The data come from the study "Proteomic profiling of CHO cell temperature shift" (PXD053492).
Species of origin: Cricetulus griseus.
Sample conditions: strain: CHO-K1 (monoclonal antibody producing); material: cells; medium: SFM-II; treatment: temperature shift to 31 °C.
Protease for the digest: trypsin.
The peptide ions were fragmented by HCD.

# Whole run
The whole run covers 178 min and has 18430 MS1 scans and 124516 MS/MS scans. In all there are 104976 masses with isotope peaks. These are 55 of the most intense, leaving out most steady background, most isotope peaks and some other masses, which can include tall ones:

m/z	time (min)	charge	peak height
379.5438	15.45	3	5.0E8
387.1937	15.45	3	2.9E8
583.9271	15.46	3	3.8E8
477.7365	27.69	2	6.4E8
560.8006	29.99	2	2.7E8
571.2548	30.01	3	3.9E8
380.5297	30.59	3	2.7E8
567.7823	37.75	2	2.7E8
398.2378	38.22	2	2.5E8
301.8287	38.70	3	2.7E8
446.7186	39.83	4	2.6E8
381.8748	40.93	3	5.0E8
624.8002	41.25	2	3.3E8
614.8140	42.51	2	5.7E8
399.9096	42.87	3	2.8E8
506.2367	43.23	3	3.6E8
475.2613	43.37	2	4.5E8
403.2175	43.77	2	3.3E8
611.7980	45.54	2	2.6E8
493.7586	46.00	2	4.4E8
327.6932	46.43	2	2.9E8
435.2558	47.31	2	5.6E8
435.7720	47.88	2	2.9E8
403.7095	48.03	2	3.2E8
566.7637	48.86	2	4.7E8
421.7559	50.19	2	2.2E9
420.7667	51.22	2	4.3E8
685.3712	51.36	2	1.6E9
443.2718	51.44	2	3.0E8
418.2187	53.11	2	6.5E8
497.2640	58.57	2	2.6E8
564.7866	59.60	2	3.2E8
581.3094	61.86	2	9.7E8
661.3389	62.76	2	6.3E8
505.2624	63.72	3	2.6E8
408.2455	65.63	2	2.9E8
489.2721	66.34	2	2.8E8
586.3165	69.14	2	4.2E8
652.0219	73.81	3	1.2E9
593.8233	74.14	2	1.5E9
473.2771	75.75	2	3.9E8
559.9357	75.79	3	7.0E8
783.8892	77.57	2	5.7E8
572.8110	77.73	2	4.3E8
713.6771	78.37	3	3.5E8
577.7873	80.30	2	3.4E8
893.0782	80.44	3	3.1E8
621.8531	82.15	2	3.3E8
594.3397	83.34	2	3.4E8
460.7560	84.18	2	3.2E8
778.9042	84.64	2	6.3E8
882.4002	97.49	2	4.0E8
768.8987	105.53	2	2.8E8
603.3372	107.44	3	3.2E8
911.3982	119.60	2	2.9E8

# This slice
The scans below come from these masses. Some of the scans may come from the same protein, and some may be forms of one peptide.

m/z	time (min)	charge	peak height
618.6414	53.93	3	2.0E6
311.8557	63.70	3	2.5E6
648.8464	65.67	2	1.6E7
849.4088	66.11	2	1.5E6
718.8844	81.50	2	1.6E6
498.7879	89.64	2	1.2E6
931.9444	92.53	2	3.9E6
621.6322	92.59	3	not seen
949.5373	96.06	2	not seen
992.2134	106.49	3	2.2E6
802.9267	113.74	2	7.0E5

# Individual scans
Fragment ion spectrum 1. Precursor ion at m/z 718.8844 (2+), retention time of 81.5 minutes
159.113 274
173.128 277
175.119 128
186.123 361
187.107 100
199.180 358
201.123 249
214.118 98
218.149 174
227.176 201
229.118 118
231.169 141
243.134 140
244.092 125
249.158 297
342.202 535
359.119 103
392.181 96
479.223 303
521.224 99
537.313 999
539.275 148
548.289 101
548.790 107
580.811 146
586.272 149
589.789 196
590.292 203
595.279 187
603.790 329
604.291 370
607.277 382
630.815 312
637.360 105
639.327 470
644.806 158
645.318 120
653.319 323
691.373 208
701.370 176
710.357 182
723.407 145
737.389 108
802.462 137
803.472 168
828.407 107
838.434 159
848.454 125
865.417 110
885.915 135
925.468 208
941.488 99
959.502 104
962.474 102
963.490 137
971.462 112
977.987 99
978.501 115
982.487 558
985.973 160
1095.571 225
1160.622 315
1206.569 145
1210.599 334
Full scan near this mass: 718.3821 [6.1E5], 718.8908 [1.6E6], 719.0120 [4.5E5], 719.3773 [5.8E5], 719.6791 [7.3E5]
Annotated peaks:
- y1 +R, 175.12
- y5, 537.31
- y7 +SV, 723.41
- y8 +D, 838.43
- y9 +S, 925.47
- y10 +G, 982.49
- y11 +L, 1095.57
- y11^2, 548.29
- y12 +D, 1210.60
- b2 +LL, 227.18
- b3 +D, 342.20
- y11-H2O^2, 539.28
- a2, 199.18
- y11^2+i, 548.79
Candidate peptides:
1) LLDLGSDSVPPAPR - 99%
Protein: Reticulon (Rtn4, A0A8C2M971)

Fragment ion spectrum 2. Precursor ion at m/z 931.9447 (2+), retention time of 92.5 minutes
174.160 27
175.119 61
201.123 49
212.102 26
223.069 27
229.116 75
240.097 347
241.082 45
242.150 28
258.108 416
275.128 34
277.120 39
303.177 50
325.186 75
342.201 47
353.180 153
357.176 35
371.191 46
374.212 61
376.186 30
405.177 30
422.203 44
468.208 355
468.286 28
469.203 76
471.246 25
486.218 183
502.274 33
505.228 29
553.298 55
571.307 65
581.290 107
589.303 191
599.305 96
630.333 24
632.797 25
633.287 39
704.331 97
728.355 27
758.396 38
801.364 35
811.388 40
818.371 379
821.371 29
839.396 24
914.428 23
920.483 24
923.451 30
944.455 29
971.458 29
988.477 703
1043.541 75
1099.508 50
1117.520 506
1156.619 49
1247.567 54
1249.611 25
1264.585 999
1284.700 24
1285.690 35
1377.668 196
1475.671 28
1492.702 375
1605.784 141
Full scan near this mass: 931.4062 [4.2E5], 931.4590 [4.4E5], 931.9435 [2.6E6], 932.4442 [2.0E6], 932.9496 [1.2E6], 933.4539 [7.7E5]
Annotated peaks:
- y1 +R, 175.12
- y2 +Q, 303.18
- y3 +A, 374.21
- y4 +Q, 502.27
- y5 +S, 589.30
- y6 +D, 704.33
- y7 +N, 818.37
- y9 +GI, 988.48
- y10 +E, 1117.52
- y11 +F, 1264.59
- y11^2, 632.80
- y12 +I, 1377.67
- y13 +D, 1492.70
- y14 +I, 1605.78
- b2 +EQ, 258.11
- b3 +I, 371.19
- b4 +D, 486.22
- b5 +I, 599.31
- y9-NH3, 971.46
- y10-H2O, 1099.51
- y11-NH3, 1247.57
- y13-NH3, 1475.67
- b2-H2O, 240.10
- b2-NH3, 241.08
- b3-H2O, 353.18
- b4-H2O, 468.21
- b5-H2O, 581.29
- b6-H2O, 728.36
- b8-H2O, 914.43
- a5, 571.31
- internal ID-CO, 201.12
- internal ID, 229.12
- internal QI, 242.15
- internal FE, 277.12
- internal IDI, 342.20
- internal QID, 357.18
- internal DIF, 376.19
- internal DIFE, 505.23
Candidate peptides:
1) EQIDIFEGINDSQAQR - 99%
Protein: Succinate--CoA ligase [GDP-forming] subunit beta, mitochondrial (SUCLG2, A0A061I209)
Looks chimeric with: HHEILQWVLQTDSQQ [z=2] - b5 630.33, b6 758.40, b8 1043.54, b9 1156.62

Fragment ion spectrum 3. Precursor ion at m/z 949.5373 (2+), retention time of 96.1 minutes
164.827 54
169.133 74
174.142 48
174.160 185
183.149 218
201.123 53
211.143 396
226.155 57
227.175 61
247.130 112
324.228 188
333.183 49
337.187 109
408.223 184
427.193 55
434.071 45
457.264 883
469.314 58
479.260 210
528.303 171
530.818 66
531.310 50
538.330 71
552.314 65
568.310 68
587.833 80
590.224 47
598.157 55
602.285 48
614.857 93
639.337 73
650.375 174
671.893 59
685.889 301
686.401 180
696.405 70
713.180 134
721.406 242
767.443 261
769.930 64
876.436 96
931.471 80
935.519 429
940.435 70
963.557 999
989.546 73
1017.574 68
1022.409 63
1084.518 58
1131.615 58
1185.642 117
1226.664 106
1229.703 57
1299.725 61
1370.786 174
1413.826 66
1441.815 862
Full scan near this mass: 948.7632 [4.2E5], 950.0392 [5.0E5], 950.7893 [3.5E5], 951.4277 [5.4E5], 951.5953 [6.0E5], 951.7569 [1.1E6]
Annotated peaks:
- y2 +LD, 247.13
- y4 +PL, 457.26
- y5 +A, 528.30
- y10, 935.52
- b2 +KP, 226.16
- b6, 538.33
- b8 +SA, 696.41
- b9 +A, 767.44
- b11 +PV, 963.56
- b12^2 +P, 530.82
- b14^2 +PA, 614.86
- b15 +A, 1299.73
- b15^2, 650.38
- b16 +A, 1370.79
- b16^2, 685.89
- b17 +A, 1441.82
- b17^2, 721.41
- b18^2 +P, 769.93
- b5-NH3, 408.22
- a17, 1413.83
- internal PL-CO, 183.15
- internal LS, 201.12
- internal PL, 211.14
- internal LL, 227.18
- internal PLL, 324.23
- internal PPAA, 337.19
- internal PPAAAA, 479.26
Candidate peptides:
1) KPAAGLSAAPVPPAAAAPLLD - 99%
Protein: Reticulon (Rtn4, A0A8C2M971)

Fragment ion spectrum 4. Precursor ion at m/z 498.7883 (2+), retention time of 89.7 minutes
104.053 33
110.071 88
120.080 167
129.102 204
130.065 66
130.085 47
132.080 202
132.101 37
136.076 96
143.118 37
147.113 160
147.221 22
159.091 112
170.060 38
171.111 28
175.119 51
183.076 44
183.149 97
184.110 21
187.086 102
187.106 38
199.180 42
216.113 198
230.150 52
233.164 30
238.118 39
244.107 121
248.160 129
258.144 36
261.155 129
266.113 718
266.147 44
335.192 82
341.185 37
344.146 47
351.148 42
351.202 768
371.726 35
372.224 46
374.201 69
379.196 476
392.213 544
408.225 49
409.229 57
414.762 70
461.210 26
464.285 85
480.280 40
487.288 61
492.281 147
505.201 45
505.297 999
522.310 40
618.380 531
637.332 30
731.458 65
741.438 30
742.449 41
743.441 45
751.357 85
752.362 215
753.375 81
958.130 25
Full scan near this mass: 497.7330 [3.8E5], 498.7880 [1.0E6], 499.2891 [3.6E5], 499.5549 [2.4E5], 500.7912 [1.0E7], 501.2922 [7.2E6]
Annotated peaks:
- y1 +K, 147.11
- y2 +T, 248.16
- y3 +S, 335.19
- y4 +G, 392.21
- y5 +I, 505.30
- y6 +L, 618.38
- y7 +L, 731.46
- y8^2 +P, 414.76
- b3 +(pyro)-QGP, 266.11
- b4 +L, 379.20
- b5 +L, 492.28
- y1-H2O, 129.10
- y1-NH3, 130.09
- y2-H2O, 230.15
- y4-H2O, 374.20
- y5-H2O, 487.29
- a3, 238.12
- a4, 351.20
- a5, 464.29
- internal IG-CO, 143.12
- internal IG, 171.11
- internal IGS, 258.14
Candidate peptides:
1) (pyro)-QGPLLIGSTK - 99%
Protein: Fatty acid synthase (Fasn, G3GXD7)

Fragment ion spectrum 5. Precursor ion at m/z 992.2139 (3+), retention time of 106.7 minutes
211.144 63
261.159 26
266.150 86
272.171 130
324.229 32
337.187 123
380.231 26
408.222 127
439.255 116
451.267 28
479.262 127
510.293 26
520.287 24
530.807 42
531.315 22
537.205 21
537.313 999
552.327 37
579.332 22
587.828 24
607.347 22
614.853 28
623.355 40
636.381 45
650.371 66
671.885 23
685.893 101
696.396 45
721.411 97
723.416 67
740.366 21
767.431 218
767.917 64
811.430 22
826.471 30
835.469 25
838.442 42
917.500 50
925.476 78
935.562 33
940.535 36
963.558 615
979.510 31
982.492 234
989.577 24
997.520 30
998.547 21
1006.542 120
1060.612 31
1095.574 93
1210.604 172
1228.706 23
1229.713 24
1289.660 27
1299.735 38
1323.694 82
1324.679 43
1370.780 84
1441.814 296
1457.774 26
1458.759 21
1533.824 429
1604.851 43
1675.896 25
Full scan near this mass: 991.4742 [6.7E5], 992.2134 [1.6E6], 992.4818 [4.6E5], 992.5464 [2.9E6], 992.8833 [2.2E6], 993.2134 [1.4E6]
Relative to scan 3, the neutral mass is about 1076.56 Da heavier. Shared peaks include that scan's b12^2, b14^2, b15, b15^2, b16, b16^2, b17 and b17^2. Moved by the same mass: scan 3's y2 to 1323.69 (y13 here), y4 to 1533.82 (y15 here), y5 to 1604.85 (y16 here).
Annotated peaks:
- y2 +PR, 272.17
- y5 +PPA, 537.31
- y6 +V, 636.38
- y7 +S, 723.42
- y8 +D, 838.44
- y9 +S, 925.48
- y10 +G, 982.49
- y11 +L, 1095.57
- y12 +D, 1210.60
- y13 +L, 1323.69
- y15 +PL, 1533.82
- y16 +A, 1604.85
- y17 +A, 1675.90
- y21^2, 1006.54
- b8, 696.40
- b9 +A, 767.43
- b11 +PV, 963.56
- b12 +P, 1060.61
- b12^2, 530.81
- b13^2 +P, 579.33
- b14 +A, 1228.71
- b14^2, 614.85
- b15 +A, 1299.74
- b15^2, 650.37
- b16 +A, 1370.78
- b16^2, 685.89
- b17 +A, 1441.81
- b17^2, 721.41
- b19^2 +PL, 826.47
- b21^2 +LD, 940.54
- y5-NH3, 520.29
- b5-NH3, 408.22
- b6-NH3^2, 261.16
- b7-H2O, 607.35
- a11, 935.56
- internal PL, 211.14
- internal PPA, 266.15
- internal PLL, 324.23
- internal PPAA, 337.19
- internal PLLD, 439.26
- internal PPAAAA, 479.26
- b14+i, 1229.71
Candidate peptides:
1) KPAAGLSAAPVPPAAAAPLLDLGSDSVPPAPR - 99%
Protein: Reticulon (Rtn4, A0A8C2M971)

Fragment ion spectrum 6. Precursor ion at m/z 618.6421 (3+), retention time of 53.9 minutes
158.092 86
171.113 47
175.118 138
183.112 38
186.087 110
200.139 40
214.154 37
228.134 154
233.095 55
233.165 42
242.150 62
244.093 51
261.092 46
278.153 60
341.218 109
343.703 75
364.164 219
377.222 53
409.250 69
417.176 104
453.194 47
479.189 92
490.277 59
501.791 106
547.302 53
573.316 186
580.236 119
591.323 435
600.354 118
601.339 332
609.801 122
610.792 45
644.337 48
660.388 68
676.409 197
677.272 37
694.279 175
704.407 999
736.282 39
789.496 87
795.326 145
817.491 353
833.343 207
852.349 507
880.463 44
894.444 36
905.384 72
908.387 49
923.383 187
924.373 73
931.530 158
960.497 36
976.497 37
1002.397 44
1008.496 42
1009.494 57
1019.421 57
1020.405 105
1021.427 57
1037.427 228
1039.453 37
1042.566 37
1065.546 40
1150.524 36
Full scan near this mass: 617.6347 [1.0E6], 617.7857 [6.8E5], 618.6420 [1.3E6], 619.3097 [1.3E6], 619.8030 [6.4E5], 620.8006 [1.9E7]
Annotated peaks:
- y3 +GC(cam)K, 364.16
- y4 +D, 479.19
- y5 +T, 580.24
- y6 +N, 694.28
- y7 +T, 795.33
- y8 +G, 852.35
- y9 +A, 923.38
- y10 +N, 1037.43
- y11 +L, 1150.52
- b4, 490.28
- b5 +T, 591.32
- b6 +I, 704.41
- b7 +L, 817.49
- b7^2, 409.25
- b8 +N, 931.53
- b9^2 +A, 501.79
- y9-H2O, 905.38
- y9-H2O^2, 453.19
- y10-H2O, 1019.42
- y10-NH3, 1020.41
- b5-H2O, 573.32
- b6-H2O^2, 343.70
- b10-NH3, 1042.57
- a6, 676.41
- a7, 789.50
- internal NA-CO, 158.09
- internal NA, 186.09
- internal LN-CO, 200.14
- internal LN, 228.13
- internal ILN, 341.22
Candidate peptides:
1) RVYATILNAGTNTDGC(cam)K - 99%
Protein: Fatty acid synthase (Fasn, G3GXD7)

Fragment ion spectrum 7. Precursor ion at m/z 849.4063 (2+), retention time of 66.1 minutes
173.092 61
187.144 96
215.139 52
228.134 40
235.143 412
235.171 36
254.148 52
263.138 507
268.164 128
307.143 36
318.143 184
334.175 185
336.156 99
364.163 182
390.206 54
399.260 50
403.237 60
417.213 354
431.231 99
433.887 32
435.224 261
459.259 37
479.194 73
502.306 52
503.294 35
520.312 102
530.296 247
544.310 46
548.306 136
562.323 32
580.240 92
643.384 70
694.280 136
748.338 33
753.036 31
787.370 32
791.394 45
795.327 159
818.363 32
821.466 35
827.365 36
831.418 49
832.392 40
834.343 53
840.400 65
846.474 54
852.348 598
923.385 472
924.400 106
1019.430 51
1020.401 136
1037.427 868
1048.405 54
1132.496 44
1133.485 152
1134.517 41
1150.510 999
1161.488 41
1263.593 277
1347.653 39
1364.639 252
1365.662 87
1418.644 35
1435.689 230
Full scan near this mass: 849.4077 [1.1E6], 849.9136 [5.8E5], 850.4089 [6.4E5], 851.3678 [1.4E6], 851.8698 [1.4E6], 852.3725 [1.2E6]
Relative to scan 6, this peptide measures about 156.11 Da lighter. Recurring here: that scan's y4, y5, y6, y7, y8, y9, y10 and y11. Moved by the same mass: that scan's b4 to 334.18 (b3 here), b5 to 435.22 (b4 here), b6 to 548.31 (b5 here).
Annotated peaks:
- y2 +C(cam)K, 307.14
- y3 +G, 364.16
- y4 +D, 479.19
- y5 +T, 580.24
- y6 +N, 694.28
- y7 +T, 795.33
- y8 +G, 852.35
- y9 +A, 923.39
- y10 +N, 1037.43
- y11 +L, 1150.51
- y12 +I, 1263.59
- y13 +T, 1364.64
- y14 +A, 1435.69
- b2 +VY, 263.14
- b3 +A, 334.18
- b4 +T, 435.22
- b5 +I, 548.31
- b8 +LNA, 846.47
- y8-H2O, 834.34
- y10-NH3, 1020.40
- y11-H2O, 1132.50
- y11-NH3, 1133.49
- y14-NH3, 1418.64
- b4-H2O, 417.21
- b5-H2O, 530.30
- b6-H2O, 643.38
- a2, 235.14
- a5, 520.31
- precursor-H2O^2, 840.40
- internal AT, 173.09
- internal TI-CO, 187.14
- internal TI, 215.14
- internal LN, 228.13
- internal YAT-H2O, 318.14
- internal YAT, 336.16
- internal ATIL, 399.26
Candidate peptides:
1) VYATILNAGTNTDGC(cam)K - 99%
Protein: Fatty acid synthase (Fasn, G3GXD7)

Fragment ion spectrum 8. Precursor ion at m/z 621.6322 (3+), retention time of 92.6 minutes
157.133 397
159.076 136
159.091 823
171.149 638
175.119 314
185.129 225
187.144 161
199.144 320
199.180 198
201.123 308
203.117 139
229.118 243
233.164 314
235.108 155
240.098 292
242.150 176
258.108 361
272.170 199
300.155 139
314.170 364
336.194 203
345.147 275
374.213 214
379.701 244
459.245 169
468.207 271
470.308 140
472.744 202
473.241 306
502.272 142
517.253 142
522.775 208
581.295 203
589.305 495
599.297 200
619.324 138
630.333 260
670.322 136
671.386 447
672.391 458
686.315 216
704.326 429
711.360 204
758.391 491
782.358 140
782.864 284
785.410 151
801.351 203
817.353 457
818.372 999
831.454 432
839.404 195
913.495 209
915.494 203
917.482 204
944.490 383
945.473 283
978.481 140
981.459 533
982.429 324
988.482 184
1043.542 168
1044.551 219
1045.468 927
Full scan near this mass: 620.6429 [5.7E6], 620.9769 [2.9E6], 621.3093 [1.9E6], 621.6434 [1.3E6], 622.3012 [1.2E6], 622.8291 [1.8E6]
Same neutral mass as scan 2, at another charge and at about the same time. Recurring here: that scan's b5, y1, y3, y4, y5, y6, y7 and y9.
Annotated peaks:
- y1 +R, 175.12
- y3 +AQ, 374.21
- y4 +Q, 502.27
- y5 +S, 589.31
- y6 +D, 704.33
- y7 +N, 818.37
- y9 +GI, 988.48
- b2 +EQ, 258.11
- b5 +IDI, 599.30
- y6-H2O, 686.32
- y7-NH3, 801.35
- b2-H2O, 240.10
- b4-H2O, 468.21
- b5-H2O, 581.30
- internal EGI, 300.16
Candidate peptides:
1) EQIDIFEGINDSQAQR - 99%
Protein: Succinate--CoA ligase [GDP-forming] subunit beta, mitochondrial (SUCLG2, A0A061I209)

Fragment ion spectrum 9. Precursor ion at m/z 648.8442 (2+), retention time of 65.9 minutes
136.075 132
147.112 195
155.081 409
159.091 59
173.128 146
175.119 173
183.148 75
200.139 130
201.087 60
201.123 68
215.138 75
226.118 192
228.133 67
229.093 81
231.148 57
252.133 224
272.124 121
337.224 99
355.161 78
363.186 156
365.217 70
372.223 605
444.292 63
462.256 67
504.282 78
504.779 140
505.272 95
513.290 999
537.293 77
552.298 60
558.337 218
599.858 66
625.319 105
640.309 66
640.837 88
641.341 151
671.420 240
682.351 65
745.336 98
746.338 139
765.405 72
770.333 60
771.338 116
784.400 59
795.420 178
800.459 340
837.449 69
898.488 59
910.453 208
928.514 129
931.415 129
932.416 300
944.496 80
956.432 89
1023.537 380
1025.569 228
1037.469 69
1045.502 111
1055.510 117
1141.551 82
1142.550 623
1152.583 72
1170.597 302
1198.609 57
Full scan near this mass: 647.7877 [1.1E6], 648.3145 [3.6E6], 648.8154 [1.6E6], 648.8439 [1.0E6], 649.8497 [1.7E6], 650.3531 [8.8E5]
Annotated peaks:
- y1 +R, 175.12
- y4 +GIV, 444.29
- y5 +N, 558.34
- y6 +L, 671.42
- y7 +E, 800.46
- y8 +Q, 928.51
- y9 +P, 1025.57
- y9^2, 513.29
- b3 +VGD, 272.12
- y9-H2O^2, 504.28
- y9-NH3^2, 504.78
- internal PQE, 355.16
Candidate peptides:
1) VGDPQELNGIVR - 99%
Protein: Fatty acid synthase (Fasn, G3GXD7)
Looks chimeric with: GPPLWEEDPGAK [z=2] - y1 147.11, b2 155.08, b3 252.13, b4 365.22, y4 372.22, y7 745.34, y8 931.42, y10 1141.55

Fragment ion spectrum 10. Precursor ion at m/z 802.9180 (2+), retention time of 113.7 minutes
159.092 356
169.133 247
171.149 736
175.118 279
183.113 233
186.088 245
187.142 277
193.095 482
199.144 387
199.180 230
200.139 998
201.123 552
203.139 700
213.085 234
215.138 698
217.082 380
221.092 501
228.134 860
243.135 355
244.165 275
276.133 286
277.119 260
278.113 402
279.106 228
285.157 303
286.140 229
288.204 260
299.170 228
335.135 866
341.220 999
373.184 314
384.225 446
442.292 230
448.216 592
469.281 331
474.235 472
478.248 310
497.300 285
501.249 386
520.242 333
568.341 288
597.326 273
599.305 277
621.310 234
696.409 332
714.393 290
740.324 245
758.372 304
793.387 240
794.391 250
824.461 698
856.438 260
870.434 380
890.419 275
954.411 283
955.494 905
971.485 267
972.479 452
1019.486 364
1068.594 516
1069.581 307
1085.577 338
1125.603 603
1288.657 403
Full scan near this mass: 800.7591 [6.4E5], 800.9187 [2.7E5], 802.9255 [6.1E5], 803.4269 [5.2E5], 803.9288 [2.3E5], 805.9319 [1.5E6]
Annotated peaks:
- y2 +LA, 203.14
- b2 +VV, 199.14
- b4 +GQ, 384.23
- b5 +L, 497.30
- b6 +A, 568.34
- b7 +Q, 696.41
- b8 +Q, 824.46
- b9 +M, 955.49
- b10 +I, 1068.59
- b11 +G, 1125.60
- b12 +Y, 1288.66
- y3-H2O, 299.17
- y5-NH3, 520.24
- a2, 171.15
- internal VGQ, 285.16
- internal GYN, 335.14
- internal IGYN, 448.22
- internal QQMI, 501.25
Candidate peptides:
1) VVGQLAQQMIGYNLA - 99%
Protein: Succinate--CoA ligase [GDP-forming] subunit beta, mitochondrial (SUCLG2, A0A061I209)

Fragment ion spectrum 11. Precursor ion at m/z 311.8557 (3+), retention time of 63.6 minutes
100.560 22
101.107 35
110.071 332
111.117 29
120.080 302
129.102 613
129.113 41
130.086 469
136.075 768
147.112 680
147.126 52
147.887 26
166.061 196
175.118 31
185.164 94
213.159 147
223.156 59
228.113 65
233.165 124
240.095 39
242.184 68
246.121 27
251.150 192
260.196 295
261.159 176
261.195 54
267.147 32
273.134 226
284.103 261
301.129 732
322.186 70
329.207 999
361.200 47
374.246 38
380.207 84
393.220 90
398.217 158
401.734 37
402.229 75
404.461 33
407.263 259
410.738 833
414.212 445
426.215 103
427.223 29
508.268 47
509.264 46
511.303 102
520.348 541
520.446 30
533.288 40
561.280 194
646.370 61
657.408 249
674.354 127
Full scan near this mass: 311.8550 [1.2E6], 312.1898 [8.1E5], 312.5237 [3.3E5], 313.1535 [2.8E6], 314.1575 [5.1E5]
Annotated peaks:
- y1 +K, 147.11
- y2 +L, 260.20
- y3 +F, 407.26
- y4 +L, 520.35
- y5 +H, 657.41
- y5^2, 329.21
- y6^2 +Y, 410.74
- b3 +LYH, 414.21
- y1-H2O, 129.10
- y1-NH3, 130.09
- y2-H2O, 242.18
- y6-NH3^2, 402.23
- internal HL-CO, 223.16
- internal LF-CO, 233.17
- internal HL, 251.15
- internal LF, 261.16
- internal YH-CO, 273.13
- internal YH, 301.13
- internal LFL, 374.25
- internal HLF, 398.22
- internal HLFL, 511.30
- internal YHLF, 561.28
- imm(K), 101.11
- imm(H), 110.07
- imm(F), 120.08
- imm(Y), 136.08
Candidate peptides:
1) LYHLFLK - 99%
Protein: Succinate--CoA ligase [GDP-forming] subunit beta, mitochondrial (SUCLG2, A0A061I209)

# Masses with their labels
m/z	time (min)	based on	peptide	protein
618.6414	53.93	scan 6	RVYATILNAGTNTDGC(cam)K	Fasn
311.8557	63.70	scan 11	LYHLFLK	SUCLG2
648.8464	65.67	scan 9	VGDPQELNGIVR	Fasn
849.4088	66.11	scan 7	VYATILNAGTNTDGC(cam)K	Fasn
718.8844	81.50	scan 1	LLDLGSDSVPPAPR	Rtn4
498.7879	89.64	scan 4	(pyro)-QGPLLIGSTK	Fasn
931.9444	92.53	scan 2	EQIDIFEGINDSQAQR	SUCLG2
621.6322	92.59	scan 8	EQIDIFEGINDSQAQR	SUCLG2
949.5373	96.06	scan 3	KPAAGLSAAPVPPAAAAPLLD	Rtn4
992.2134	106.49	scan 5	KPAAGLSAAPVPPAAAAPLLDLGSDSVPPAPR	Rtn4
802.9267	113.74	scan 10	VVGQLAQQMIGYNLA	SUCLG2

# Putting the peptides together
- Scans 1, 3 and 5: 3 peptides of Reticulon (Rtn4, A0A8C2M971). These scans cover residues 62-93 of its 1172 residues.
- Scans 2, 8, 10 and 11: 3 peptides of Succinate--CoA ligase [GDP-forming] subunit beta, mitochondrial (SUCLG2, A0A061I209). These scans cover residues 159-173, 238-253 and 275-281 of its 479 residues.
- Scans 4, 6, 7 and 9: 4 peptides of Fatty acid synthase (Fasn, G3GXD7). These scans cover residues 241-257, 299-310 and 317-326 of its 2503 residues.